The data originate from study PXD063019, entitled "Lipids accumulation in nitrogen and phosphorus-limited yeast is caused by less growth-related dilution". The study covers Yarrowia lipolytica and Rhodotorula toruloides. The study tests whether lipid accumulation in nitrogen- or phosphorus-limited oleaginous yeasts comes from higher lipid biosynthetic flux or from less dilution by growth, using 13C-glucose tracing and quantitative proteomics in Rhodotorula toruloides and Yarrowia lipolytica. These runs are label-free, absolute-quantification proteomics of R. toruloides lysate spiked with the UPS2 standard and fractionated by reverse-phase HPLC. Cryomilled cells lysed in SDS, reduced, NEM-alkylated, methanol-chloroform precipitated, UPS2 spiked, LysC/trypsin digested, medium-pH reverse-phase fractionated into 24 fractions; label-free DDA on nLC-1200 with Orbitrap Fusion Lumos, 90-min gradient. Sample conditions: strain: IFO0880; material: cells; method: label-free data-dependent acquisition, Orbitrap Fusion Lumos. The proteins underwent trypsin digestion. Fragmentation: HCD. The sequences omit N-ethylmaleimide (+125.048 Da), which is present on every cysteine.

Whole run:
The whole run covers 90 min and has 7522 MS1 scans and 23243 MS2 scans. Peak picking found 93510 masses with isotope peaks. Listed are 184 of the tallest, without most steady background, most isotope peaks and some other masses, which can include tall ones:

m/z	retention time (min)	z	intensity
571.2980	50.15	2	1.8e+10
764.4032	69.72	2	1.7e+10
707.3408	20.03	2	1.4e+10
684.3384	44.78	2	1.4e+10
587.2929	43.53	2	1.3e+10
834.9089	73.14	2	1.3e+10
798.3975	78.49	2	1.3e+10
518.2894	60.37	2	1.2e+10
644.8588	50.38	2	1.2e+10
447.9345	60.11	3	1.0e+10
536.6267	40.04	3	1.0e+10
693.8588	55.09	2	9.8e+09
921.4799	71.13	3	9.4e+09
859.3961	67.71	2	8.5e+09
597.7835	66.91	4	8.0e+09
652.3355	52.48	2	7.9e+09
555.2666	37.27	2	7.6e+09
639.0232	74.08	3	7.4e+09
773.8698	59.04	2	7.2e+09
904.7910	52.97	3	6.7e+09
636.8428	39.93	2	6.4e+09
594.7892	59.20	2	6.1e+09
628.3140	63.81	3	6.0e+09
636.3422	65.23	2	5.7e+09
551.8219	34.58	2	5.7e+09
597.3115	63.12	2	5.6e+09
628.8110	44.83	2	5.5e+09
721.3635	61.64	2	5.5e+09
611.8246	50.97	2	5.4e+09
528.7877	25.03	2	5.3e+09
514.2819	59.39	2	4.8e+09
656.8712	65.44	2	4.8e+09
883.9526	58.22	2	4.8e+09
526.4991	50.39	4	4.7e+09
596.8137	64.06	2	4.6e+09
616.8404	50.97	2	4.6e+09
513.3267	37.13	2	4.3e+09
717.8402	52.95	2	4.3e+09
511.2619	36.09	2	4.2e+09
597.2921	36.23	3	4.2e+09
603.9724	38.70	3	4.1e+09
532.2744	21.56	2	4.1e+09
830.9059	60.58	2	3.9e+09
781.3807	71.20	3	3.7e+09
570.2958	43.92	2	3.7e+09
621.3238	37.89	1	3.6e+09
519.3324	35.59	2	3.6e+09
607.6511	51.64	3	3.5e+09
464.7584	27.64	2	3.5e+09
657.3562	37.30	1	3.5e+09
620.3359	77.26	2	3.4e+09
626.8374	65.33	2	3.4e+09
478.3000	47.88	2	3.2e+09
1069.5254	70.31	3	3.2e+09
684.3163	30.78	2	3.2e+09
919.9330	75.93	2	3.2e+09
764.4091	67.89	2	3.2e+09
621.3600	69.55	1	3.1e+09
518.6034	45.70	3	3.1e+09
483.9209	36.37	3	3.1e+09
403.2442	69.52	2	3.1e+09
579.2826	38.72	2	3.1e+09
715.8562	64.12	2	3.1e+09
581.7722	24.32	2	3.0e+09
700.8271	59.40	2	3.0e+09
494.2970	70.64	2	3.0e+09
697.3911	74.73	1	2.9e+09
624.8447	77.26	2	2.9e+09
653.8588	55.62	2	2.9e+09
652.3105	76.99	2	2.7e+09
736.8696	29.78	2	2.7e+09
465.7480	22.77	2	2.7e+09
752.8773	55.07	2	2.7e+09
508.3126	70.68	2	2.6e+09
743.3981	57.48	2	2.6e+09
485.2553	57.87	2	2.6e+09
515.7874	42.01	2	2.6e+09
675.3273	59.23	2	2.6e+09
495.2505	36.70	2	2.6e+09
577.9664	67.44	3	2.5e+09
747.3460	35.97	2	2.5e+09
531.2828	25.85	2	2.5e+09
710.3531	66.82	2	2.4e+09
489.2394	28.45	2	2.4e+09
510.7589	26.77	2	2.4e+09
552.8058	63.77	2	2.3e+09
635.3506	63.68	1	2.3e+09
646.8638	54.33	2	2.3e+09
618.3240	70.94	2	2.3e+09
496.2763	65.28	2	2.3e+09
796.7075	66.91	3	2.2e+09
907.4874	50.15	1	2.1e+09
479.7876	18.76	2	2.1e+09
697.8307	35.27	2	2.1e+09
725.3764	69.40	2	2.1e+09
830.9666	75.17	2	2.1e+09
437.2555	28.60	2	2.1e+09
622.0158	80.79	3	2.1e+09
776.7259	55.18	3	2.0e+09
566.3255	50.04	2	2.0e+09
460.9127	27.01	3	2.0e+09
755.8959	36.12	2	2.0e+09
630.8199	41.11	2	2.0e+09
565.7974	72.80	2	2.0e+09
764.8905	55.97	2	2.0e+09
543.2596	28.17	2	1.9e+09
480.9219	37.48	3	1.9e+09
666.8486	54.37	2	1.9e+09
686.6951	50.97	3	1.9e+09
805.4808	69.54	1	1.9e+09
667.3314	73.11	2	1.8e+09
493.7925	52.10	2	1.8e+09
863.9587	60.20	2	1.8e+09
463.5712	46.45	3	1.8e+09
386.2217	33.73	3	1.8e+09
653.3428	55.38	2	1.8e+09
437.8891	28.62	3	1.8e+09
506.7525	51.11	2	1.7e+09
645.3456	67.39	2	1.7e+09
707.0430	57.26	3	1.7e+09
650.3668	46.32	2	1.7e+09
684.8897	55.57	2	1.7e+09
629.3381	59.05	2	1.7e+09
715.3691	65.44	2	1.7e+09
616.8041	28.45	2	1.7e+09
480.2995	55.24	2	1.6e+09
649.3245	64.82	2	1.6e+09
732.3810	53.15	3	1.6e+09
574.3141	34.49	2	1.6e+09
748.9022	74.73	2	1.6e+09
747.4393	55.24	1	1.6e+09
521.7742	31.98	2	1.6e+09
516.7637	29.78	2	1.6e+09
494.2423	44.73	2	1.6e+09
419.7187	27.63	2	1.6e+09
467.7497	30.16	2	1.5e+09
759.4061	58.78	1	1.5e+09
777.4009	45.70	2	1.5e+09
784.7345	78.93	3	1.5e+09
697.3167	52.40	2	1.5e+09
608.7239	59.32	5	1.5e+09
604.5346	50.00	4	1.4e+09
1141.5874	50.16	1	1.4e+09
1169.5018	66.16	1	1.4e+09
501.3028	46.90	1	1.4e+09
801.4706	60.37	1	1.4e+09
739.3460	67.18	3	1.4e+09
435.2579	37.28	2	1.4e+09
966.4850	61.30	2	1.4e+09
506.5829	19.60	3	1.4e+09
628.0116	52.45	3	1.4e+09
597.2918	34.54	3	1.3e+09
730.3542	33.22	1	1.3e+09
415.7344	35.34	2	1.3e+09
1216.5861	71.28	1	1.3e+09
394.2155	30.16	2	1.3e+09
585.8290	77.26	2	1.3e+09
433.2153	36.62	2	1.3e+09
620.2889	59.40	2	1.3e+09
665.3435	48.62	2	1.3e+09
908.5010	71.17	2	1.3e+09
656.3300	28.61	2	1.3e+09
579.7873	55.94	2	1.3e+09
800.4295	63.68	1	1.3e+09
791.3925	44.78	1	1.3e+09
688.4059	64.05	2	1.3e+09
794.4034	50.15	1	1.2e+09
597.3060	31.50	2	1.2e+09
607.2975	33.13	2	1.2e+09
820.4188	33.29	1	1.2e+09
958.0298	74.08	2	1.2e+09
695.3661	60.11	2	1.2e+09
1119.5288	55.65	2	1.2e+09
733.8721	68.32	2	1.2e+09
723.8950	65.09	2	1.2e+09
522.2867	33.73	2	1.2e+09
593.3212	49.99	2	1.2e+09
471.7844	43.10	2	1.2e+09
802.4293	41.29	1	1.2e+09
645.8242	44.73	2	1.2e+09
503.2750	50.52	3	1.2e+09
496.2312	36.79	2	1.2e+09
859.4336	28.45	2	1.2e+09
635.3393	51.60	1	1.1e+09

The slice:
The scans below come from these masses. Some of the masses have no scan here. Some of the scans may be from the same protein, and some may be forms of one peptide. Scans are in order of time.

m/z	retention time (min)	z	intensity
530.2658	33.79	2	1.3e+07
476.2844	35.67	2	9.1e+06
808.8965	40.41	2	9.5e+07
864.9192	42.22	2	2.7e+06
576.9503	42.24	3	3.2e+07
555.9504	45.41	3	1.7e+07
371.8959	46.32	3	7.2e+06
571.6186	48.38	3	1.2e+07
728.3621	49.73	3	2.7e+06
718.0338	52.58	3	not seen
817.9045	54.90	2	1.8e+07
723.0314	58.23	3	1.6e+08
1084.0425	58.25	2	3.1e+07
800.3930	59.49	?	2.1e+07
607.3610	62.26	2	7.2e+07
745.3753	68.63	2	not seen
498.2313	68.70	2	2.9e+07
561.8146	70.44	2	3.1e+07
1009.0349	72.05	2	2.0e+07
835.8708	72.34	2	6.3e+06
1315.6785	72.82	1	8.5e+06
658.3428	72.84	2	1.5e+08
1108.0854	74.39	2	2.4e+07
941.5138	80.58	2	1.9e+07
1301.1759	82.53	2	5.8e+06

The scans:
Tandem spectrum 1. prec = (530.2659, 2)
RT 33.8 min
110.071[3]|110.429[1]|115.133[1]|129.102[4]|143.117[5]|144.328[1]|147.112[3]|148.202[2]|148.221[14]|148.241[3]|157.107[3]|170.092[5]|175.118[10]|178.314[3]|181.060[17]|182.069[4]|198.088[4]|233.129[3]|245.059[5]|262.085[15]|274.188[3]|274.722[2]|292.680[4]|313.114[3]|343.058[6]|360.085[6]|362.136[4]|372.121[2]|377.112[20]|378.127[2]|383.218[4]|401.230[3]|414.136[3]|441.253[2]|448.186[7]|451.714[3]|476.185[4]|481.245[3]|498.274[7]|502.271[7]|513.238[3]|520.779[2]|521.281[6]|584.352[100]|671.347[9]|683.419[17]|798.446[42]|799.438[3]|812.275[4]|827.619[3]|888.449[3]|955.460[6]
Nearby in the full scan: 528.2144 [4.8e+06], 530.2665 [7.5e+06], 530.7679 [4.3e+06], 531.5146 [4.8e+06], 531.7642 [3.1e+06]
First choice: NM(ox)DVPNVVR
Reliability: very strong
Other possibilities: -
Protein: Eukaryotic translation initiation factor 5A (AAT19DRAFT_10527, A0A2S9ZZ14)
Labelled peaks: [(175.118, "y1"), (274.188, "y2"), (584.352, "y5"), (292.680, "y5²⁺"), (683.419, "y6"), (798.446, "y7"), (262.085, "b2"), (377.112, "b3"), (476.185, "b4"), (157.107, "y1-H2O"), (198.088, "b2-CH4SO"), (245.059, "b2-NH3"), (313.114, "b3-CH4SO"), (360.085, "b3-NH3"), (448.186, "a4"), (362.136, "internal M(ox)DV")]

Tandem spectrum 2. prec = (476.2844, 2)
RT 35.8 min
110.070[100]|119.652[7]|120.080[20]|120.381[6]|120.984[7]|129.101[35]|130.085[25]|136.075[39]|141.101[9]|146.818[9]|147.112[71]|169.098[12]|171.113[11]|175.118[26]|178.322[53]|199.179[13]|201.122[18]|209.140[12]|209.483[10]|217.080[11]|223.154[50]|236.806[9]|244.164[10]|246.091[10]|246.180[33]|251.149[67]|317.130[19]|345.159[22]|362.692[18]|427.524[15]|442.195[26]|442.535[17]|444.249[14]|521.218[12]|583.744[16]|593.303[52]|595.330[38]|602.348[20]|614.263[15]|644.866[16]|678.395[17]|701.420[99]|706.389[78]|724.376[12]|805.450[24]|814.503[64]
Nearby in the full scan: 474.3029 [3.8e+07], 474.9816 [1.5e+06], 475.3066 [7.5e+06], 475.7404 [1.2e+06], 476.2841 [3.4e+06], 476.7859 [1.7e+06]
First choice: HLVENLVK
Reliability: very strong
Other possibilities: -
Protein: mannose-1-phosphate guanylyltransferase (FGENESH: predicted gene_6.417, A0A061AYE4)
Labelled peaks: [(147.112, "y1"), (246.180, "y2"), (602.348, "y5"), (701.420, "y6"), (814.503, "y7"), (251.149, "b2"), (593.303, "b5"), (706.389, "b6"), (805.450, "b7"), (129.101, "y1-H2O"), (130.085, "y1-NH3"), (223.154, "a2"), (678.395, "a6"), (110.070, "imm. H")]

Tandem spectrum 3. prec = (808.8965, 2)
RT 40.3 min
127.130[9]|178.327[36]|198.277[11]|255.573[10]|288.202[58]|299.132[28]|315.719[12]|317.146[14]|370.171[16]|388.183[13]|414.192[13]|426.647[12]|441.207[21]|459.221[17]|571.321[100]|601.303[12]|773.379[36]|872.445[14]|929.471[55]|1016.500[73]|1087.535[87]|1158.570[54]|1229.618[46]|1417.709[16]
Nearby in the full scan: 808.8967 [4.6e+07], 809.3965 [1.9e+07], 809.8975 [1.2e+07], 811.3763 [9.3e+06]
First choice: ASSAAAAASGVSDPADIR
Reliability: very strong
Other possibilities: -
Protein: E3 ubiquitin protein ligase (FGENESH: predicted gene_3.617, A0A0K3CCP3)
Labelled peaks: [(288.202, "y2"), (571.321, "y5"), (773.379, "y7"), (872.445, "y8"), (929.471, "y9"), (1016.500, "y10"), (1087.535, "y11"), (1158.570, "y12"), (1229.618, "y13"), (317.146, "b4"), (388.183, "b5"), (459.221, "b6"), (299.132, "b4-H2O"), (370.171, "b5-H2O"), (441.207, "b6-H2O")]

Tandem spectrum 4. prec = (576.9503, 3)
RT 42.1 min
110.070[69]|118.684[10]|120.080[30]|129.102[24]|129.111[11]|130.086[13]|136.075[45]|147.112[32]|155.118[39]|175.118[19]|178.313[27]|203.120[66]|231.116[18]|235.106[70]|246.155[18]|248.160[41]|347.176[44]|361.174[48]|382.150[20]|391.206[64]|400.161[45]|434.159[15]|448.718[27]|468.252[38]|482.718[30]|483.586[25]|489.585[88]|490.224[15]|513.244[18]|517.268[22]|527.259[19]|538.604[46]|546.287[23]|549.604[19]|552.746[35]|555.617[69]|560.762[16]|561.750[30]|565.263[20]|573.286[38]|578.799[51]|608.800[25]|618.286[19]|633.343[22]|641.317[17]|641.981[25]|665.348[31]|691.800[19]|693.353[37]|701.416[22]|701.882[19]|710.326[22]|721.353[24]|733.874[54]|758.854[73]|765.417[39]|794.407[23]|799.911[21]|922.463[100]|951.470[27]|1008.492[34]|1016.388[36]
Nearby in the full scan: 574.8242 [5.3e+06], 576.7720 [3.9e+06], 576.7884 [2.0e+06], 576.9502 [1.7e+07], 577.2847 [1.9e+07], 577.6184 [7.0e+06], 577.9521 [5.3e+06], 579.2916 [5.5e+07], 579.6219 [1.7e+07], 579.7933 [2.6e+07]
First choice: DFHLAHGGEGTIM(ox)VTK
Reliability: very strong
Other possibilities: -
Protein: mannose-1-phosphate guanylyltransferase (FGENESH: predicted gene_6.417, A0A061AYE4)
Labelled peaks: [(147.112, "y1"), (248.160, "y2"), (765.417, "y7"), (951.470, "y9"), (1008.492, "y10"), (573.286, "y11²⁺"), (608.800, "y12²⁺"), (665.348, "y13²⁺"), (733.874, "y14²⁺"), (489.585, "y14³⁺"), (538.604, "y15³⁺"), (400.161, "b3"), (513.244, "b4"), (721.353, "b6"), (361.174, "b6²⁺"), (482.718, "b9²⁺"), (561.750, "b11²⁺"), (618.286, "b12²⁺"), (691.800, "b13²⁺"), (129.102, "y1-H2O"), (130.086, "y1-NH3"), (701.416, "y7-CH4SO"), (633.343, "y13-CH4SO²⁺"), (382.150, "b3-H2O"), (552.746, "b11-H2O²⁺"), (235.106, "a2"), (555.617, "precursor-CH4SO³⁺"), (110.070, "imm. H"), (120.080, "imm. F")]
Looks chimeric with: VMGATFVQDGK (2+), giving b2 231.116, y5 546.287, y6 693.353, y7 794.407, y9 922.463

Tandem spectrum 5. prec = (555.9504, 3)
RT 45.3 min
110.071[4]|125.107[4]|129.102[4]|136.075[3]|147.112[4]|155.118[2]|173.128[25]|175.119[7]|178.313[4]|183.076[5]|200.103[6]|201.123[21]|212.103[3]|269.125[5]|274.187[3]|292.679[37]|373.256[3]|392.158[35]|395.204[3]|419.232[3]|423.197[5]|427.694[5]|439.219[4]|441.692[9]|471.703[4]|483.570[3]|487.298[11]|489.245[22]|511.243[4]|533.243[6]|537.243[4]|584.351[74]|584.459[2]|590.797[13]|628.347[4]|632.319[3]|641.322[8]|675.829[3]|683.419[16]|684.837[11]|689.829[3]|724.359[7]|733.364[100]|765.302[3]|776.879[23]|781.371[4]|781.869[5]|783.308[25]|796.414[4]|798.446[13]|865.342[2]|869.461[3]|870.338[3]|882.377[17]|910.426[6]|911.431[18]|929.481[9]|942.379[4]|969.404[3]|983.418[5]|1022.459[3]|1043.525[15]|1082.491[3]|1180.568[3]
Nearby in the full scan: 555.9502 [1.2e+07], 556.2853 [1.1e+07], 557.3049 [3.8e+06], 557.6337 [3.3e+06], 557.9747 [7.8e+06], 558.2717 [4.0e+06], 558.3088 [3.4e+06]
Against scan 1, the neutral mass is about 606.31 Da heavier. The peaks in common include that scan's y1, y2, y5, y5²⁺, y6 and y7. Moved by the same mass: that scan's b3 to 983.418 (b9 here), b4 to 1082.491 (b10 here).
First choice: LSPSTHNMDVPNVVR
Reliability: very strong
Other possibilities: -
Protein: Eukaryotic translation initiation factor 5A (AAT19DRAFT_10527, A0A2S9ZZ14)
Labelled peaks: [(175.119, "y1"), (274.187, "y2"), (373.256, "y3"), (487.298, "y4"), (584.351, "y5"), (292.679, "y5²⁺"), (683.419, "y6"), (798.446, "y7"), (929.481, "y8"), (1043.525, "y9"), (590.797, "y10²⁺"), (641.322, "y11²⁺"), (684.837, "y12²⁺"), (733.364, "y13²⁺"), (489.245, "y13³⁺"), (776.879, "y14²⁺"), (201.123, "b2"), (983.418, "b9"), (1082.491, "b10"), (632.319, "y11-H2O²⁺"), (675.829, "y12-H2O²⁺"), (724.359, "y13-H2O²⁺"), (173.128, "a2"), (212.103, "internal PN"), (423.197, "internal PSTH"), (537.243, "internal PSTHN"), (110.071, "imm. H")]

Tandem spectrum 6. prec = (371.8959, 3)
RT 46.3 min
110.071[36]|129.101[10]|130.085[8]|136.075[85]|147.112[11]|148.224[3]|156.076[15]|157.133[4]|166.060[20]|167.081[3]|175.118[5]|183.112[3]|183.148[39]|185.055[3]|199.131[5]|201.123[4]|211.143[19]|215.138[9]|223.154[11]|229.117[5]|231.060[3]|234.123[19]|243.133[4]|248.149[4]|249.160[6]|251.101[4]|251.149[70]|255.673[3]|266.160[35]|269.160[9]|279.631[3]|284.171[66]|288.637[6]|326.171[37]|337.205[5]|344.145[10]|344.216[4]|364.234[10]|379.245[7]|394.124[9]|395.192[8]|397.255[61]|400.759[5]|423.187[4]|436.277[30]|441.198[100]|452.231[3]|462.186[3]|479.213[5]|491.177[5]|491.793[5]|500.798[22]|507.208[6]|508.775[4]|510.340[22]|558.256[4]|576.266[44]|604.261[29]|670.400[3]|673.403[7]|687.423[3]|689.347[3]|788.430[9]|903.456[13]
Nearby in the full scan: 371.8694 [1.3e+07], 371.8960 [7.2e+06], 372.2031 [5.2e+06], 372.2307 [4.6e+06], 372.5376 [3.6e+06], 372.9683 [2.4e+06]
First choice: LEALTAALRR
Reliability: moderate
Other possibilities: -
Protein: Syntaxin (AAT19DRAFT_8997, A0A2T0AIV8), if the peptide is right
Labelled peaks: [(175.118, "y1"), (687.423, "y6"), (344.216, "y6²⁺"), (400.759, "y7²⁺"), (436.277, "y8²⁺"), (500.798, "y9²⁺"), (243.133, "b2"), (670.400, "y6-NH3"), (491.793, "y9-H2O²⁺"), (215.138, "a2")]

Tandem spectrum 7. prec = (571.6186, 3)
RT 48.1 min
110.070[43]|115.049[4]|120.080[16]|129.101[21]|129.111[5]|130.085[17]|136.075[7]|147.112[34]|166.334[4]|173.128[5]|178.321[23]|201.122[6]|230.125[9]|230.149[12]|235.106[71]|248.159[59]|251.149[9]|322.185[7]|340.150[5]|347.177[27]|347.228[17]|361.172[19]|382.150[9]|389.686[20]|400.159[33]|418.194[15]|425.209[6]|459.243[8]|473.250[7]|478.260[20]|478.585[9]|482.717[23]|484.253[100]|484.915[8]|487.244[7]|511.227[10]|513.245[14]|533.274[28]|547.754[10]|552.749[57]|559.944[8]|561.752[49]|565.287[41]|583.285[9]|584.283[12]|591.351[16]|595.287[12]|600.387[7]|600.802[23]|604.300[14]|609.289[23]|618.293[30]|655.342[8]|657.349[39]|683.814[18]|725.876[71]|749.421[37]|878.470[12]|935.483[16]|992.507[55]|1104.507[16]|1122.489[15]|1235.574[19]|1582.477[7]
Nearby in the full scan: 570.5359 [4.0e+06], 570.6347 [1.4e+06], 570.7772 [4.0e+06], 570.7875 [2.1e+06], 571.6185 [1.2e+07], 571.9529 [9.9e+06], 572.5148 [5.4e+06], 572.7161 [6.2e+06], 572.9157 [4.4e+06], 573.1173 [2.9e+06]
Relative to scan 4, the neutral mass is about 16.00 Da lighter. The peaks in common include that scan's b3, b4, b6²⁺, b9²⁺, b11²⁺, b12²⁺, y1 and y2. Shifted by that mass, divided by the ion's charge: that scan's b13²⁺ to 683.814, y7 to 749.421, y9 to 935.483, y10 to 992.507, y11²⁺ to 565.287.
First choice: DFHLAHGGEGTIMVTK
Reliability: very strong
Other possibilities: -
Protein: mannose-1-phosphate guanylyltransferase (FGENESH: predicted gene_6.417, A0A061AYE4)
Labelled peaks: [(147.112, "y1"), (248.159, "y2"), (347.228, "y3"), (478.260, "y4"), (591.351, "y5"), (749.421, "y7"), (878.470, "y8"), (935.483, "y9"), (992.507, "y10"), (565.287, "y11²⁺"), (600.802, "y12²⁺"), (657.349, "y13²⁺"), (725.876, "y14²⁺"), (484.253, "y14³⁺"), (533.274, "y15³⁺"), (400.159, "b3"), (513.245, "b4"), (584.283, "b5"), (361.172, "b6²⁺"), (389.686, "b7²⁺"), (418.194, "b8²⁺"), (482.717, "b9²⁺"), (511.227, "b10²⁺"), (1122.489, "b11"), (561.752, "b11²⁺"), (1235.574, "b12"), (618.293, "b12²⁺"), (683.814, "b13²⁺"), (129.101, "y1-H2O"), (130.085, "y1-NH3"), (230.149, "y2-H2O"), (459.243, "y9-H2O²⁺"), (382.150, "b3-H2O"), (552.749, "b11-H2O²⁺"), (609.289, "b12-H2O²⁺"), (235.106, "a2"), (115.049, "internal GG"), (173.128, "internal VT-CO"), (201.122, "internal VT"), (251.149, "internal HL"), (322.185, "internal HLA"), (110.070, "imm. H"), (120.080, "imm. F")]

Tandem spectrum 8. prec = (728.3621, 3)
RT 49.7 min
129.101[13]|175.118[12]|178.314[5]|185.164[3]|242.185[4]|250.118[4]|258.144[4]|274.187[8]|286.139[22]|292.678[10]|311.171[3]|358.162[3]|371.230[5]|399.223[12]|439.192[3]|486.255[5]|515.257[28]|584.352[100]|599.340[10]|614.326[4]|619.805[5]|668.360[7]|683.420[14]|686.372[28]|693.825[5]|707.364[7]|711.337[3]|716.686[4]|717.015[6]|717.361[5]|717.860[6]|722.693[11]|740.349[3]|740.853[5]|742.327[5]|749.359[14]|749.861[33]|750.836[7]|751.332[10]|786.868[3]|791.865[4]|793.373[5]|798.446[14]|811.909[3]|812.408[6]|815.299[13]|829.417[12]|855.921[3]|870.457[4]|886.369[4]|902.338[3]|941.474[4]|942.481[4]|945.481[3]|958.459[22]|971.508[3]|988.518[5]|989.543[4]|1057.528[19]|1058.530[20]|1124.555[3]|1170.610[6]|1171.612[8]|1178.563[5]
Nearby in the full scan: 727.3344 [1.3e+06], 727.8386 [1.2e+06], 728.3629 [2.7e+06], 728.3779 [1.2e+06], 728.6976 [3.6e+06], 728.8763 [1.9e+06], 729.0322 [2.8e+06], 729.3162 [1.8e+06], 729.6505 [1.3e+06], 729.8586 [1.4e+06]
Relative to scan 1, this peptide measures about 1123.55 Da heavier. Recurring here: that scan's y1, y2, y5, y5²⁺, y6 and y7.
First choice: KLEDLSPSTH(ox)NM(ox)DVPNVVR
Reliability: strong
Other possibilities: -
Protein: Eukaryotic translation initiation factor 5A (AAT19DRAFT_10527, A0A2S9ZZ14)
Labelled peaks: [(175.118, "y1"), (274.187, "y2"), (584.352, "y5"), (292.678, "y5²⁺"), (683.420, "y6"), (798.446, "y7"), (945.481, "y8"), (749.359, "y13²⁺"), (242.185, "b2"), (371.230, "b3"), (486.255, "b4"), (599.340, "b5"), (686.372, "b6"), (870.457, "b8"), (971.508, "b9"), (1124.555, "b10"), (619.805, "b11²⁺"), (750.836, "b13²⁺"), (717.361, "y13-CH4SO²⁺"), (740.349, "y13-H2O²⁺"), (668.360, "b6-H2O"), (742.327, "b13-NH3²⁺"), (722.693, "precursor-NH3³⁺"), (286.139, "internal PST"), (311.171, "internal VPN"), (358.162, "internal LED"), (439.192, "internal PSTH(ox)"), (717.860, "y13-CH4SO²⁺ isotope"), (740.853, "y13-H2O²⁺ isotope"), (751.332, "b13²⁺ isotope")]

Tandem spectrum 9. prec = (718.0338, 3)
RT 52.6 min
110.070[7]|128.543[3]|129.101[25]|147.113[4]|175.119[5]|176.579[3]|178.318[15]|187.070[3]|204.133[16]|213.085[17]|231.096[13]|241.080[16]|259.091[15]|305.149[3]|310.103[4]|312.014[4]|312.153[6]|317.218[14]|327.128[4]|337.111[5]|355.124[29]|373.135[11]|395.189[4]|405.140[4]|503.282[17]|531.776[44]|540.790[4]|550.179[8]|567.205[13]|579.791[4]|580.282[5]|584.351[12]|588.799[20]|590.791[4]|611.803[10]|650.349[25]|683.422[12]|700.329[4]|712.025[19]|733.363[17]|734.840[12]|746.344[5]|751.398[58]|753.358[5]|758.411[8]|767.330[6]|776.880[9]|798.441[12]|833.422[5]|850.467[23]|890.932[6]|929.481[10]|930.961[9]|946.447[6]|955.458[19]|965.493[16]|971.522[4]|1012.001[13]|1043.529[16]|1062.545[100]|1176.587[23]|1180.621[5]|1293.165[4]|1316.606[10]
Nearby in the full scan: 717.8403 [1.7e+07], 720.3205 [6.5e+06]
First choice: KLEDLSPSTHNMDVPNVVR picked at isotope +1
Reliability: very strong
Other possibilities: -
Protein: Eukaryotic translation initiation factor 5A (AAT19DRAFT_10527, A0A2S9ZZ14)
Labelled peaks: [(175.119, "y1"), (584.351, "y5"), (683.422, "y6"), (798.441, "y7"), (929.481, "y8"), (1043.529, "y9"), (590.791, "y10²⁺"), (733.363, "y13²⁺"), (776.880, "y14²⁺"), (833.422, "y15²⁺"), (890.932, "y16²⁺"), (955.458, "y17²⁺"), (1012.001, "y18²⁺"), (611.803, "b11²⁺"), (734.840, "b13²⁺"), (946.447, "y17-H2O²⁺"), (712.025, "precursor-NH3³⁺"), (312.153, "internal DVP"), (110.070, "imm. H")]

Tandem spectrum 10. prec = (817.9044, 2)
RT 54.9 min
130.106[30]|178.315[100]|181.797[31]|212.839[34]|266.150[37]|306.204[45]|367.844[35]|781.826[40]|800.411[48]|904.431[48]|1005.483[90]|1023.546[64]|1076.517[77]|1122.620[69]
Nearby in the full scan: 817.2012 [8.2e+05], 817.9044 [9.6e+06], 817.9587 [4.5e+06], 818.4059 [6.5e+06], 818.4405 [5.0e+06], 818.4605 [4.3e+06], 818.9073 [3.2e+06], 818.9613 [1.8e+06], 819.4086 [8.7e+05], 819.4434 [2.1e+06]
First choice: LSTAWATLDEQNASK
Reliability: weak
Other possibilities: -
Protein: E3 ubiquitin protein ligase (FGENESH: predicted gene_3.617, A0A0K3CCP3), if the peptide is right
Labelled peaks: [(904.431, "y8"), (1005.483, "y9"), (1076.517, "y10")]

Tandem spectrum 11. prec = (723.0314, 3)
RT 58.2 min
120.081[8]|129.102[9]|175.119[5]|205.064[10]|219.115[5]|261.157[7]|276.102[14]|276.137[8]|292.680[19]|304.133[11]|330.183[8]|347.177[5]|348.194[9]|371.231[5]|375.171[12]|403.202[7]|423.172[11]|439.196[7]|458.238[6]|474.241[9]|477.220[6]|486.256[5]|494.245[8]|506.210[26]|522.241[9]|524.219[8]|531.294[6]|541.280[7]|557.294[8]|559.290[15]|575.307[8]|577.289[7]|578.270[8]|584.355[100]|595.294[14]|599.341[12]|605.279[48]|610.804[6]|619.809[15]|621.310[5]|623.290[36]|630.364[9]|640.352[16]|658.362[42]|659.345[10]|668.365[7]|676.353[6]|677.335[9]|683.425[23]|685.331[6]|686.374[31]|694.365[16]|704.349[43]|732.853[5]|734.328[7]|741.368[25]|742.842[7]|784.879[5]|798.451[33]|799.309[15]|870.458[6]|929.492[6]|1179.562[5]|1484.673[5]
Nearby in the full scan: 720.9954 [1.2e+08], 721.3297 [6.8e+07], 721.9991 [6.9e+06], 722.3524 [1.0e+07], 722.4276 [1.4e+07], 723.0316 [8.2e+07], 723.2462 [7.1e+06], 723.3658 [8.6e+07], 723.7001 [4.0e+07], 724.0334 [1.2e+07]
Relative to scan 8, the neutral mass is about 15.99 Da lighter. Shared peaks include scan 8's b5, b6, b8, y1, y5, y5²⁺, y6 and y7. Moved by the same mass, divided by the ion's charge: that scan's b13²⁺ to 742.842, y13²⁺ to 741.368.
First choice: KLEDLSPSTHNM(ox)DVPNVVR
Reliability: strong
Other possibilities: KLEDLSPSTH(ox)NMDVPNVVR, very weak
Positional isomers that this scan does not fully resolve.
Protein: Eukaryotic translation initiation factor 5A (AAT19DRAFT_10527, A0A2S9ZZ14)
Labelled peaks (first sequence): [(175.119, "y1"), (584.355, "y5"), (292.680, "y5²⁺"), (683.425, "y6"), (798.451, "y7"), (741.368, "y13²⁺"), (784.879, "y14²⁺"), (371.231, "b3"), (486.256, "b4"), (599.341, "b5"), (686.374, "b6"), (870.458, "b8"), (685.331, "b12²⁺"), (1484.673, "b13"), (742.842, "b13²⁺"), (1179.562, "y10-NH3"), (732.853, "y13-NH3²⁺"), (668.365, "b6-H2O"), (734.328, "b13-NH3²⁺")]

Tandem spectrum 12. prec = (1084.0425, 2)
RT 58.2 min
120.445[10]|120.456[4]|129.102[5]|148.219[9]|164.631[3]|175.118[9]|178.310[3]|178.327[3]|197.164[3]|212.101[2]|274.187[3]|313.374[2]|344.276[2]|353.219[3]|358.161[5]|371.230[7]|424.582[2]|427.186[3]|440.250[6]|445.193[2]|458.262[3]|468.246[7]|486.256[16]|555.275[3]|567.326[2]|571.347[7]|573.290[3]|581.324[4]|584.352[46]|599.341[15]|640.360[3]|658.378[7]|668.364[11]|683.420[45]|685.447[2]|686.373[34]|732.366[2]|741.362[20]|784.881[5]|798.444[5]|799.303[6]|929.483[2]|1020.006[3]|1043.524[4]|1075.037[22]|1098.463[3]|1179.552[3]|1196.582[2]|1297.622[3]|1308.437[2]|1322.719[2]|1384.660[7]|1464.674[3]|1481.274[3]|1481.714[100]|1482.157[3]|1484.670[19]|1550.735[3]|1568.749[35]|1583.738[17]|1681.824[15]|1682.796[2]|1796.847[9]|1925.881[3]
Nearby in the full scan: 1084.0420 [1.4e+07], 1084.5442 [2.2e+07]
Same neutral mass as scan 11, in a different charge state and at about the same time. Recurring here: that scan's b6, b13, y1, y5, y6, y7, y13²⁺ and y14²⁺.
First choice: KLEDLSPSTHNM(ox)DVPNVVR
Reliability: strong
Other possibilities: KLEDLSPSTH(ox)NMDVPNVVR, very weak
Positional isomers that this scan does not fully resolve.
Protein: Eukaryotic translation initiation factor 5A (AAT19DRAFT_10527, A0A2S9ZZ14)
Labelled peaks (first sequence): [(175.118, "y1"), (274.187, "y2"), (584.352, "y5"), (683.420, "y6"), (798.444, "y7"), (1196.582, "y10"), (1297.622, "y11"), (1384.660, "y12"), (1481.714, "y13"), (741.362, "y13²⁺"), (1568.749, "y14"), (784.881, "y14²⁺"), (1681.824, "y15"), (1796.847, "y16"), (1020.006, "y18²⁺"), (371.230, "b3"), (486.256, "b4"), (599.341, "b5"), (686.373, "b6"), (1484.670, "b13"), (1583.738, "b14"), (567.326, "y5-NH3"), (1179.552, "y10-NH3"), (1550.735, "y14-H2O"), (353.219, "b3-H2O"), (468.246, "b4-H2O"), (581.324, "b5-H2O"), (668.364, "b6-H2O"), (458.262, "a4"), (571.347, "a5"), (658.378, "a6"), (1075.037, "precursor-H2O²⁺"), (212.101, "internal PN"), (358.161, "internal LED"), (445.193, "internal EDLS")]

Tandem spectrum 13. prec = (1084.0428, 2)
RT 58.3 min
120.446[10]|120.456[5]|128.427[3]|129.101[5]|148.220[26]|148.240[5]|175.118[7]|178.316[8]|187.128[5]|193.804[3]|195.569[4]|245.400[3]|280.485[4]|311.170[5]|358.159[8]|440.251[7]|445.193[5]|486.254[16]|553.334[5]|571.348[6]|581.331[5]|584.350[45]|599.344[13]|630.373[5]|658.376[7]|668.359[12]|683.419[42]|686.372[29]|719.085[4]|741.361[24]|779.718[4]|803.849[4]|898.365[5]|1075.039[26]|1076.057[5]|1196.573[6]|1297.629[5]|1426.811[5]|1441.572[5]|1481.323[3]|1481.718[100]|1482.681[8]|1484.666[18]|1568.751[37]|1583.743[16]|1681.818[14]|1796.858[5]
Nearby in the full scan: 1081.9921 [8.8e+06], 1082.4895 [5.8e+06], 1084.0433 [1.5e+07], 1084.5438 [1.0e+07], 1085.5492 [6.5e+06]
Same precursor as scan 12 and at about the same time. Shared peaks include scan 12's y6, y10, y11, y13, y13²⁺, y14, y15 and y16.
First choice: KLEDLSPSTHNM(ox)DVPNVVR
Reliability: very strong
Other possibilities: -
Protein: Eukaryotic translation initiation factor 5A (AAT19DRAFT_10527, A0A2S9ZZ14)
Labelled peaks: [(175.118, "y1"), (584.350, "y5"), (683.419, "y6"), (1196.573, "y10"), (1297.629, "y11"), (1481.718, "y13"), (741.361, "y13²⁺"), (1568.751, "y14"), (1681.818, "y15"), (1796.858, "y16"), (486.254, "b4"), (599.344, "b5"), (686.372, "b6"), (1484.666, "b13"), (1583.743, "b14"), (581.331, "b5-H2O"), (668.359, "b6-H2O"), (571.348, "a5"), (658.376, "a6"), (1075.039, "precursor-H2O²⁺"), (311.170, "internal VPN"), (358.159, "internal LED"), (445.193, "internal EDLS")]

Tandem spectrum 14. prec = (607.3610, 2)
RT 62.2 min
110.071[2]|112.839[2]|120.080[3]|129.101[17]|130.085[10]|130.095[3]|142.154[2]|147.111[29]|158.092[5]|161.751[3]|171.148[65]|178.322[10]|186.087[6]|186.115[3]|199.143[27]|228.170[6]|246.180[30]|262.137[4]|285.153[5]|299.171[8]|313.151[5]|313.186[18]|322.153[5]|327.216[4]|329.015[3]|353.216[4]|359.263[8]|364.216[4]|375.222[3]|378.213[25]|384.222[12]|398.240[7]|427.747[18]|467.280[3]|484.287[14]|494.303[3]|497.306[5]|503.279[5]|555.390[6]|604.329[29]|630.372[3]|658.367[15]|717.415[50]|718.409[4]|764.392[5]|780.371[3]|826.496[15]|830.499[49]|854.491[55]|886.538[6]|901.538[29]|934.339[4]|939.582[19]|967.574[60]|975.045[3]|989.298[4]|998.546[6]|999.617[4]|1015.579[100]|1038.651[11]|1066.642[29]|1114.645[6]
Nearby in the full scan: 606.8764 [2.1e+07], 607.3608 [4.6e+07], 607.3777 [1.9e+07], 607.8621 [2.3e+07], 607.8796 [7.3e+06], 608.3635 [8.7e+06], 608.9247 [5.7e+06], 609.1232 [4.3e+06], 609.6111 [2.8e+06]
First choice: VVNALLTQLDK
Reliability: very strong
Other possibilities: -
Protein: Thyroid receptor-interacting protein 13 (FGENESH: predicted gene_6.277, A0A0K3CCK8)
Labelled peaks: [(147.111, "y1"), (262.137, "y2"), (375.222, "y3"), (503.279, "y4"), (604.329, "y5"), (717.415, "y6"), (830.499, "y7"), (901.538, "y8"), (1015.579, "y9"), (1114.645, "y10"), (199.143, "b2"), (313.186, "b3"), (384.222, "b4"), (497.306, "b5"), (129.101, "y1-H2O"), (130.085, "y1-NH3"), (998.546, "y9-NH3"), (171.148, "a2"), (158.092, "internal NA-CO"), (186.087, "internal NA"), (285.153, "internal VNA"), (299.171, "internal NAL"), (398.240, "internal VNAL")]
Looks chimeric with: GRLPSFPVIVK (2+), giving y2 246.180, b3 327.216, y3 359.263, b6 658.367, b8 854.491, y8 886.538, b9 967.574, y9 999.617, b10 1066.642

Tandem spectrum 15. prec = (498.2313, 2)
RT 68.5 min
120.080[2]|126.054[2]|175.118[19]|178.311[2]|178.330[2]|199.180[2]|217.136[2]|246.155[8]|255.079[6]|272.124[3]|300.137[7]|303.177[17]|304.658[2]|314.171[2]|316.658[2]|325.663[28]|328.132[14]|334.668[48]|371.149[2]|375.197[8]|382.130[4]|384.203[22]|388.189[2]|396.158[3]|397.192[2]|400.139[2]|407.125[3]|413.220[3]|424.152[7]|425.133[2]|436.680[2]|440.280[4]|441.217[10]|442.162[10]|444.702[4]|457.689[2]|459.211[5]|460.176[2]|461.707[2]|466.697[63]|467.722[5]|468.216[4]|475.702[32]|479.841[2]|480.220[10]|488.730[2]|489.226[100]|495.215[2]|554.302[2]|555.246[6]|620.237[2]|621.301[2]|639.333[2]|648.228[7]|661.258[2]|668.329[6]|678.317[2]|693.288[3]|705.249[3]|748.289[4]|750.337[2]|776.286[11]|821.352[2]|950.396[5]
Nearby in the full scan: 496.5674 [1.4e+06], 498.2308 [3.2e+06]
First choice: CVLLDGAR plus an aluminium ion in place of three protons (+23.958 Da), site not determined
Reliability: strong
Other possibilities: -
Protein: mannose-1-phosphate guanylyltransferase (FGENESH: predicted gene_6.417, A0A061AYE4)
Labelled peaks: [(175.118, "y1"), (246.155, "y2"), (303.177, "y3"), (442.162, "y4"), (555.246, "y5"), (668.329, "y6"), (334.668, "y6²⁺"), (384.203, "y7²⁺"), (328.132, "b2"), (441.217, "b3"), (554.302, "b4"), (693.288, "b5"), (424.152, "y4-H2O"), (425.133, "y4-NH3"), (325.663, "y6-H2O²⁺"), (375.197, "y7-H2O²⁺"), (300.137, "a2"), (413.220, "a3"), (489.226, "precursor-H2O²⁺")]

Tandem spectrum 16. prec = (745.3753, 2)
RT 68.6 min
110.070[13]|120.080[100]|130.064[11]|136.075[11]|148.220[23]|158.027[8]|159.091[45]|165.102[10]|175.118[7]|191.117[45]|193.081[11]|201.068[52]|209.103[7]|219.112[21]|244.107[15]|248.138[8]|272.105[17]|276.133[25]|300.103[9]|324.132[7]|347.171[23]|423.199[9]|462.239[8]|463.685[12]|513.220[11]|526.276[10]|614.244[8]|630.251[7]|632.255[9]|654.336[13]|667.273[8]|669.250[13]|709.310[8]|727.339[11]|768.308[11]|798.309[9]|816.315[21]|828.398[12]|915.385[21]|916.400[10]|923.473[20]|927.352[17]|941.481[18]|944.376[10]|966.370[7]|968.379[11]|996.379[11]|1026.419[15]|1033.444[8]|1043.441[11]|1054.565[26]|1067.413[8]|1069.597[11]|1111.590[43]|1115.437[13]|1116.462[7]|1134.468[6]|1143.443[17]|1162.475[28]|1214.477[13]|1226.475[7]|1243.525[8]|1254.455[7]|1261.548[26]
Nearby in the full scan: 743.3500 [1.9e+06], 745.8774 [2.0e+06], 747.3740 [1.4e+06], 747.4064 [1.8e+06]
First choice: AHAFVQSSIIGWSS
Reliability: very strong
Other possibilities: -
Protein: mannose-1-phosphate guanylyltransferase (FGENESH: predicted gene_6.417, A0A061AYE4)
Labelled peaks: [(193.081, "y2"), (209.103, "b2"), (526.276, "b5"), (654.336, "b6"), (828.398, "b8"), (941.481, "b9"), (1054.565, "b10"), (1111.590, "b11"), (923.473, "b9-H2O"), (462.239, "b9-H2O²⁺"), (110.070, "imm. H"), (120.080, "imm. F"), (159.091, "imm. W")]

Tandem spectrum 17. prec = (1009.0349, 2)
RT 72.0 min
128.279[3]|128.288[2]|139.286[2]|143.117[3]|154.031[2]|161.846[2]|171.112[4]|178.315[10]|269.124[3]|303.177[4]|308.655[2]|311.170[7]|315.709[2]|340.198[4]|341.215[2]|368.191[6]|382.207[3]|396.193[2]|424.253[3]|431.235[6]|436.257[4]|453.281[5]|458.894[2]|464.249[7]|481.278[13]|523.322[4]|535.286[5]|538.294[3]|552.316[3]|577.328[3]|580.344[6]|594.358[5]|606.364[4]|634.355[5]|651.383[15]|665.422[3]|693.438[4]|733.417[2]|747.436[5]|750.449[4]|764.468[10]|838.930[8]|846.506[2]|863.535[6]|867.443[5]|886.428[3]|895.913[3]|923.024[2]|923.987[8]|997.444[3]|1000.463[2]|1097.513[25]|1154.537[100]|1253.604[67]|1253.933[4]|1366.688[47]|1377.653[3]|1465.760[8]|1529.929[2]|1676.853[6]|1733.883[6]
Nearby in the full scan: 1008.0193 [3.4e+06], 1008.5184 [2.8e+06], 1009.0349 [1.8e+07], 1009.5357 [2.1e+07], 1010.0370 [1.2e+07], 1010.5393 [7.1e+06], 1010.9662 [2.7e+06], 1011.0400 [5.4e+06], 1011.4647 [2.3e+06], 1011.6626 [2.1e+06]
First choice: AVIGPNVIVGPNCQVGAGAR
Reliability: very strong
Other possibilities: -
Protein: mannose-1-phosphate guanylyltransferase (FGENESH: predicted gene_6.417, A0A061AYE4)
Labelled peaks: [(303.177, "y3"), (431.235, "y5"), (886.428, "y8"), (1000.463, "y9"), (1097.513, "y10"), (1154.537, "y11"), (1253.604, "y12"), (1366.688, "y13"), (1465.760, "y14"), (1676.853, "y16"), (838.930, "y16²⁺"), (1733.883, "y17"), (867.443, "y17²⁺"), (923.987, "y18²⁺"), (171.112, "b2"), (341.215, "b4"), (552.316, "b6"), (651.383, "b7"), (764.468, "b8"), (863.535, "b9"), (535.286, "b6-NH3"), (634.355, "b7-NH3"), (747.436, "b8-NH3"), (846.506, "b9-NH3"), (143.117, "a2"), (269.124, "internal GPN"), (311.170, "internal PNV"), (368.191, "internal GPNV"), (382.207, "internal IGPN"), (424.253, "internal PNVI"), (523.322, "internal PNVIV"), (580.344, "internal PNVIVG")]

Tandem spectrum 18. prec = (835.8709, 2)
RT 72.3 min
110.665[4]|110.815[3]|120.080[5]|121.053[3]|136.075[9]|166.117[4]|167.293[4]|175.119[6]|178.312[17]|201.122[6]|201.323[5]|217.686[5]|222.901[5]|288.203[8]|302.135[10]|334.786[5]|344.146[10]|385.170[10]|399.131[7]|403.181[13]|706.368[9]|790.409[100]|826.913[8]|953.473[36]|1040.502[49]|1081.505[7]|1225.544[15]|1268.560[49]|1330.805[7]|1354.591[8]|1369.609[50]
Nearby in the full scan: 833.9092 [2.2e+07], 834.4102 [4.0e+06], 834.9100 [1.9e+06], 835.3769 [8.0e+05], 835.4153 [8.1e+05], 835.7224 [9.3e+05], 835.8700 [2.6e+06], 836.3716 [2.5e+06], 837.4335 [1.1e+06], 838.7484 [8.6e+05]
First choice: SDVTCSYPFEELR
Reliability: very strong
Other possibilities: -
Protein: mannose-1-phosphate guanylyltransferase (FGENESH: predicted gene_6.417, A0A061AYE4)
Labelled peaks: [(175.119, "y1"), (288.203, "y2"), (790.409, "y6"), (953.473, "y7"), (1040.502, "y8"), (1268.560, "y9"), (1369.609, "y10"), (302.135, "b3"), (403.181, "b4"), (385.170, "b4-H2O"), (201.122, "internal VT"), (120.080, "imm. F"), (136.075, "imm. Y")]

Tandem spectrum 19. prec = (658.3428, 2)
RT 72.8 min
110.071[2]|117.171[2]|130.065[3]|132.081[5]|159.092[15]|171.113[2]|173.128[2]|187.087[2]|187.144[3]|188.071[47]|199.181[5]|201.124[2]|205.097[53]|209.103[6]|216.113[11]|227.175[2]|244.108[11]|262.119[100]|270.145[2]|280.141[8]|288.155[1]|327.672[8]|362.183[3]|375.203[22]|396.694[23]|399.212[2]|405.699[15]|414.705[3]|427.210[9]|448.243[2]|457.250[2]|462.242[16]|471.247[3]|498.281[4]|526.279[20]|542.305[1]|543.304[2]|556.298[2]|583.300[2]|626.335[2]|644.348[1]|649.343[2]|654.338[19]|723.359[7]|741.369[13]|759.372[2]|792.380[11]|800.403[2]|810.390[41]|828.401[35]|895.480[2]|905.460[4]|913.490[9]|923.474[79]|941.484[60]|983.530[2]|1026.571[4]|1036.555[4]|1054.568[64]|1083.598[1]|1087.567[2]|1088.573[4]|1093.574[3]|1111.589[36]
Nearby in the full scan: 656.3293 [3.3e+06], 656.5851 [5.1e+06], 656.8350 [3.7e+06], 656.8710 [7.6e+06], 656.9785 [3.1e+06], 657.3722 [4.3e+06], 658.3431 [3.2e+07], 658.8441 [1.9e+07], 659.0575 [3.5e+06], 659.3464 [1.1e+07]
Compared with scan 16, this peptide measures about 174.07 Da lighter. The peaks in common include scan 16's b2, b5, b6, b8, b9, b10 and b11.
First choice: AHAFVQSSIIGW
Reliability: very strong
Other possibilities: -
Protein: mannose-1-phosphate guanylyltransferase (FGENESH: predicted gene_6.417, A0A061AYE4)
Labelled peaks: [(205.097, "y1"), (262.119, "y2"), (375.203, "y3"), (1036.555, "y9"), (209.103, "b2"), (280.141, "b3"), (427.210, "b4"), (526.279, "b5"), (654.338, "b6"), (327.672, "b6²⁺"), (741.369, "b7"), (828.401, "b8"), (414.705, "b8²⁺"), (941.484, "b9"), (471.247, "b9²⁺"), (1054.568, "b10"), (1111.589, "b11"), (556.298, "b11²⁺"), (187.087, "y1-H2O"), (244.108, "y2-H2O"), (723.359, "b7-H2O"), (362.183, "b7-H2O²⁺"), (810.390, "b8-H2O"), (405.699, "b8-H2O²⁺"), (923.474, "b9-H2O"), (462.242, "b9-H2O²⁺"), (1093.574, "b11-H2O"), (399.212, "a4"), (498.281, "a5"), (800.403, "a8"), (913.490, "a9"), (1026.571, "a10"), (1083.598, "a11"), (649.343, "precursor-H2O²⁺"), (171.113, "internal IG"), (173.128, "internal SI-CO"), (199.181, "internal II-CO"), (201.124, "internal SI"), (227.175, "internal II"), (270.145, "internal SSI-H2O"), (288.155, "internal SSI"), (110.071, "imm. H"), (159.092, "imm. W")]

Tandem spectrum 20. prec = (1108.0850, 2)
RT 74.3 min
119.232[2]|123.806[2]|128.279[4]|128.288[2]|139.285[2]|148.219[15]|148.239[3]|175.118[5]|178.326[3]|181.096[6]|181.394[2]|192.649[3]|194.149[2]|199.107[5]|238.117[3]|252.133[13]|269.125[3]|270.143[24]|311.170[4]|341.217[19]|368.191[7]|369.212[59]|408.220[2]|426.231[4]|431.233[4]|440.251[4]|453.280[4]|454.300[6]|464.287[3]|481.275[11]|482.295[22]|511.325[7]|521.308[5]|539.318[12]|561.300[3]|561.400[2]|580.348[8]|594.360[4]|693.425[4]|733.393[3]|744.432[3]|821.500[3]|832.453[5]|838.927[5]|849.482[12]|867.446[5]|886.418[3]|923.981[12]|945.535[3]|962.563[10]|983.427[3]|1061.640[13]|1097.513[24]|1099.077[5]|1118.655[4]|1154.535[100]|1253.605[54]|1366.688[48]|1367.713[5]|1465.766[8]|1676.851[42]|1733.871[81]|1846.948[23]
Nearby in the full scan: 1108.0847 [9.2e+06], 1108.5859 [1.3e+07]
Relative to scan 17, the neutral mass is about 198.10 Da heavier. The peaks in common include that scan's y12, y13, y14, y16, y16²⁺, y17, y17²⁺ and y18²⁺. Shifted by that mass: scan 17's b2 to 369.212 (b4 here), b4 to 539.318 (b6 here), b7 to 849.482 (b9 here), b8 to 962.563 (b10 here), b9 to 1061.640 (b11 here).
First choice: PTAVIGPNVIVGPNCQVGAGAR
Reliability: very strong
Other possibilities: -
Protein: mannose-1-phosphate guanylyltransferase (FGENESH: predicted gene_6.417, A0A061AYE4)
Labelled peaks: [(175.118, "y1"), (431.233, "y5"), (886.418, "y8"), (1097.513, "y10"), (1154.535, "y11"), (1253.605, "y12"), (1366.688, "y13"), (1465.766, "y14"), (1676.851, "y16"), (838.927, "y16²⁺"), (1733.871, "y17"), (867.446, "y17²⁺"), (1846.948, "y18"), (923.981, "y18²⁺"), (199.107, "b2"), (270.143, "b3"), (369.212, "b4"), (482.295, "b5"), (539.318, "b6"), (849.482, "b9"), (962.563, "b10"), (1061.640, "b11"), (1118.655, "b12"), (983.427, "y9-NH3"), (181.096, "b2-H2O"), (252.133, "b3-H2O"), (464.287, "b5-H2O"), (521.308, "b6-H2O"), (832.453, "b9-NH3"), (945.535, "b10-NH3"), (341.217, "a4"), (454.300, "a5"), (511.325, "a6"), (1099.077, "precursor-H2O²⁺"), (269.125, "internal GPN"), (311.170, "internal PNV"), (368.191, "internal GPNV"), (580.348, "internal PNVIVG")]

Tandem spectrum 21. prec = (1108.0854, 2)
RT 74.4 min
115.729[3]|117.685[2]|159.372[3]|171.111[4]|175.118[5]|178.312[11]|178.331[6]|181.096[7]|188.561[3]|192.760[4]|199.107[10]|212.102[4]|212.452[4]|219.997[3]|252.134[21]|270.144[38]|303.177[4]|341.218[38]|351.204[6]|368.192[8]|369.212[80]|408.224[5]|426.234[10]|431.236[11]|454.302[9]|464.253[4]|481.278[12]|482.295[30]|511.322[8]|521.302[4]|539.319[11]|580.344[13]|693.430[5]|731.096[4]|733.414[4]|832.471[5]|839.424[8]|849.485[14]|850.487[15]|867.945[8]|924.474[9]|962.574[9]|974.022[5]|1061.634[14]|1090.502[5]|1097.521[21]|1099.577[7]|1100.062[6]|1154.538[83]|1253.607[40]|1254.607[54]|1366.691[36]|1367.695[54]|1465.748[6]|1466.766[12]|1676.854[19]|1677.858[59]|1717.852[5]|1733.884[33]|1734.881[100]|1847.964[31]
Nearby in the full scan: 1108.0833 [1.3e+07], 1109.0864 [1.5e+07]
Same precursor as scan 20 and at about the same time. Shared peaks include scan 20's y5, y10, y11, y12, y13, y14, y16 and y17.
First choice: PTAVIGPNVIVGPNCQVGAGAR
Reliability: very strong
Other possibilities: -
Protein: mannose-1-phosphate guanylyltransferase (FGENESH: predicted gene_6.417, A0A061AYE4)
Labelled peaks: [(175.118, "y1"), (303.177, "y3"), (431.236, "y5"), (1097.521, "y10"), (1154.538, "y11"), (1253.607, "y12"), (1366.691, "y13"), (1465.748, "y14"), (1676.854, "y16"), (1733.884, "y17"), (199.107, "b2"), (270.144, "b3"), (369.212, "b4"), (482.295, "b5"), (539.319, "b6"), (849.485, "b9"), (962.574, "b10"), (1061.634, "b11"), (181.096, "b2-H2O"), (252.134, "b3-H2O"), (351.204, "b4-H2O"), (521.302, "b6-H2O"), (171.111, "a2"), (341.218, "a4"), (454.302, "a5"), (511.322, "a6"), (1099.577, "precursor-NH3²⁺"), (212.102, "internal PN"), (368.192, "internal GPNV"), (580.344, "internal PNVIVG"), (1254.607, "y12 isotope"), (1367.695, "y13 isotope")]

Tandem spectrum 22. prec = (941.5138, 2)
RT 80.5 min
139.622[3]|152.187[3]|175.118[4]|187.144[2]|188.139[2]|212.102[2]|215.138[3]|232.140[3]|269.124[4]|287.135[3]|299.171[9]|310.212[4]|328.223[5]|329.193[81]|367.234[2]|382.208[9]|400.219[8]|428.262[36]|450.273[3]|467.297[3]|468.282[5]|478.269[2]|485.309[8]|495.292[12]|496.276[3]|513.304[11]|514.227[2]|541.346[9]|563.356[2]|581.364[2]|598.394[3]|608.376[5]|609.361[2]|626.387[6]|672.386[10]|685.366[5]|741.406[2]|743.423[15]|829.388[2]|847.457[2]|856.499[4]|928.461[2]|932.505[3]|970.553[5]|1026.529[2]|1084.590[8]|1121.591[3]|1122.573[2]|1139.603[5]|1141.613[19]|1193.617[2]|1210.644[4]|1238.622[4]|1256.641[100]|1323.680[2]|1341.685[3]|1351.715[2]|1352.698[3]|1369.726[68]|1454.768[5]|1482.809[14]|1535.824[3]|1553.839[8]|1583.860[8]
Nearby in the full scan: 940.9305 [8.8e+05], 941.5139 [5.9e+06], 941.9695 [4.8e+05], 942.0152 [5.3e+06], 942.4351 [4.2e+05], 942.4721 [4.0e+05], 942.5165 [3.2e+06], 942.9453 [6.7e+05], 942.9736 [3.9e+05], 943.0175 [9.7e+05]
First choice: LGQTLLN(deam)GNNIAMIVPGR
Reliability: very strong
Other possibilities: -
Protein: LSM complex subunit LSM5 (LSM5, A0A511KQU9)
Labelled peaks: [(175.118, "y1"), (232.140, "y2"), (329.193, "y3"), (428.262, "y4"), (541.346, "y5"), (672.386, "y6"), (743.423, "y7"), (970.553, "y9"), (1084.590, "y10"), (1141.613, "y11"), (1256.641, "y12"), (1369.726, "y13"), (685.366, "y13²⁺"), (1482.809, "y14"), (1583.860, "y15"), (299.171, "b3"), (400.219, "b4"), (513.304, "b5"), (626.387, "b6"), (1026.529, "b10"), (1139.603, "b11"), (1210.644, "b12"), (1341.685, "b13"), (1454.768, "b14"), (1553.839, "b15"), (1352.698, "y13-NH3"), (847.457, "y16-H2O²⁺"), (382.208, "b4-H2O"), (495.292, "b5-H2O"), (496.276, "b5-NH3"), (608.376, "b6-H2O"), (609.361, "b6-NH3"), (1121.591, "b11-H2O"), (1122.573, "b11-NH3"), (1193.617, "b12-NH3"), (1323.680, "b13-H2O"), (1535.824, "b15-H2O"), (485.309, "a5"), (598.394, "a6"), (932.505, "precursor-H2O²⁺"), (187.144, "internal TL-CO"), (215.138, "internal TL"), (269.124, "internal GQT-H2O"), (287.135, "internal GQT"), (310.212, "internal IVP"), (328.223, "internal TLL"), (367.234, "internal IVPG")]

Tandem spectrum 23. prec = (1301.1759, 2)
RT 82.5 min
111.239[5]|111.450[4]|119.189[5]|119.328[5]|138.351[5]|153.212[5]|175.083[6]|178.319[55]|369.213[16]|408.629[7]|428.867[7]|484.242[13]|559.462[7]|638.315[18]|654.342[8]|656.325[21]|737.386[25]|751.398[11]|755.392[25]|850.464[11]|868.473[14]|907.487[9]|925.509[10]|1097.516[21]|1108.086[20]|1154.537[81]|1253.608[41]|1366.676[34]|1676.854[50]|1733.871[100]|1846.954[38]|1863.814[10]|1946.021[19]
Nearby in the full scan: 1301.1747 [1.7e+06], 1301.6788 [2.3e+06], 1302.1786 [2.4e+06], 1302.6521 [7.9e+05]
Against scan 21, this peptide measures about 386.18 Da heavier. Recurring here: scan 21's y10, y11, y12, y13, y16 and y17. Moved by the same mass: scan 21's b3 to 656.325 (b7 here), b4 to 755.392 (b8 here), b5 to 868.473 (b9 here), b6 to 925.509 (b10 here).
First choice: ATVDPTAVIGPNVIVGPNCQVGAGAR
Reliability: strong
Other possibilities: -
Protein: mannose-1-phosphate guanylyltransferase (FGENESH: predicted gene_6.417, A0A061AYE4)
Labelled peaks: [(1097.516, "y10"), (1154.537, "y11"), (1253.608, "y12"), (1366.676, "y13"), (1676.854, "y16"), (1733.871, "y17"), (1846.954, "y18"), (1946.021, "y19"), (1108.086, "y22²⁺"), (484.242, "b5"), (656.325, "b7"), (755.392, "b8"), (868.473, "b9"), (925.509, "b10"), (638.315, "b7-H2O"), (737.386, "b8-H2O"), (850.464, "b9-H2O"), (907.487, "b10-H2O"), (369.213, "internal PTAV")]

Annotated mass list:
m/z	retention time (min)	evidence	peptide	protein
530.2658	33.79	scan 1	NM(ox)DVPNVVR	Eukaryotic translation initiation factor 5A (A0A2S9ZZ14)
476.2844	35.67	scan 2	HLVENLVK	mannose-1-phosphate guanylyltransferase (A0A061AYE4)
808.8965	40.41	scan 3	ASSAAAAASGVSDPADIR	E3 ubiquitin protein ligase (A0A0K3CCP3)
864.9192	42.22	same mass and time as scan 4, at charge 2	DFHLAHGGEGTIM(ox)VTK	mannose-1-phosphate guanylyltransferase (A0A061AYE4)
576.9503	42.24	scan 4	DFHLAHGGEGTIM(ox)VTK	mannose-1-phosphate guanylyltransferase (A0A061AYE4)
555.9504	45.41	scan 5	LSPSTHNMDVPNVVR	Eukaryotic translation initiation factor 5A (A0A2S9ZZ14)
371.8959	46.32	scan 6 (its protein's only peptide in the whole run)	LEALTAALRR (uncertain)	Syntaxin (A0A2T0AIV8), if the peptide is right (rests on one peptide)
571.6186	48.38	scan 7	DFHLAHGGEGTIMVTK	mannose-1-phosphate guanylyltransferase (A0A061AYE4)
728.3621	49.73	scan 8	KLEDLSPSTH(ox)NM(ox)DVPNVVR	Eukaryotic translation initiation factor 5A (A0A2S9ZZ14)
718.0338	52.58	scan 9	KLEDLSPSTHNMDVPNVVR picked at isotope +1	Eukaryotic translation initiation factor 5A (A0A2S9ZZ14)
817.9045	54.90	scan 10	LSTAWATLDEQNASK (uncertain)	E3 ubiquitin protein ligase (A0A0K3CCP3), if the peptide is right
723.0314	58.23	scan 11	KLEDLSPSTHNM(ox)DVPNVVR (site uncertain)	Eukaryotic translation initiation factor 5A (A0A2S9ZZ14)
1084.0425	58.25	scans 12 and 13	KLEDLSPSTHNM(ox)DVPNVVR	Eukaryotic translation initiation factor 5A (A0A2S9ZZ14)
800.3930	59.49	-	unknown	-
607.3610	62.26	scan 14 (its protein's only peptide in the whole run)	VVNALLTQLDK	Thyroid receptor-interacting protein 13 (A0A0K3CCK8) (rests on one peptide)
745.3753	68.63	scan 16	AHAFVQSSIIGWSS	mannose-1-phosphate guanylyltransferase (A0A061AYE4)
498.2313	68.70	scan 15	CVLLDGAR, carrying an aluminium ion in place of three protons (+23.958 Da) at an undetermined site	mannose-1-phosphate guanylyltransferase (A0A061AYE4)
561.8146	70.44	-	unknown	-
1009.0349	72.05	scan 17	AVIGPNVIVGPNCQVGAGAR	mannose-1-phosphate guanylyltransferase (A0A061AYE4)
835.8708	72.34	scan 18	SDVTCSYPFEELR	mannose-1-phosphate guanylyltransferase (A0A061AYE4)
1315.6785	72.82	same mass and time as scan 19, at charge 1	AHAFVQSSIIGW	mannose-1-phosphate guanylyltransferase (A0A061AYE4)
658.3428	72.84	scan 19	AHAFVQSSIIGW	mannose-1-phosphate guanylyltransferase (A0A061AYE4)
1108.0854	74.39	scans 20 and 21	PTAVIGPNVIVGPNCQVGAGAR	mannose-1-phosphate guanylyltransferase (A0A061AYE4)
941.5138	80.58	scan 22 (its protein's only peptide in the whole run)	LGQTLLN(deam)GNNIAMIVPGR	LSM5 (rests on one peptide)
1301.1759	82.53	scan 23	ATVDPTAVIGPNVIVGPNCQVGAGAR	mannose-1-phosphate guanylyltransferase (A0A061AYE4)

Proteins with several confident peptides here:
- Scans 1, 5, 8, 9, 11, 12 and 13: 3 peptides of Eukaryotic translation initiation factor 5A (AAT19DRAFT_10527, A0A2S9ZZ14). These scans cover residues 72-90 of its 159 residues.
- Scans 2, 4, 7, 15, 16, 17, 18, 19, 20, 21 and 23: 9 peptides of mannose-1-phosphate guanylyltransferase (FGENESH: predicted gene_6.417, A0A061AYE4). These scans cover residues 40-47, 113-141, 268-293, 297-304 and 307-320 of its 368 residues.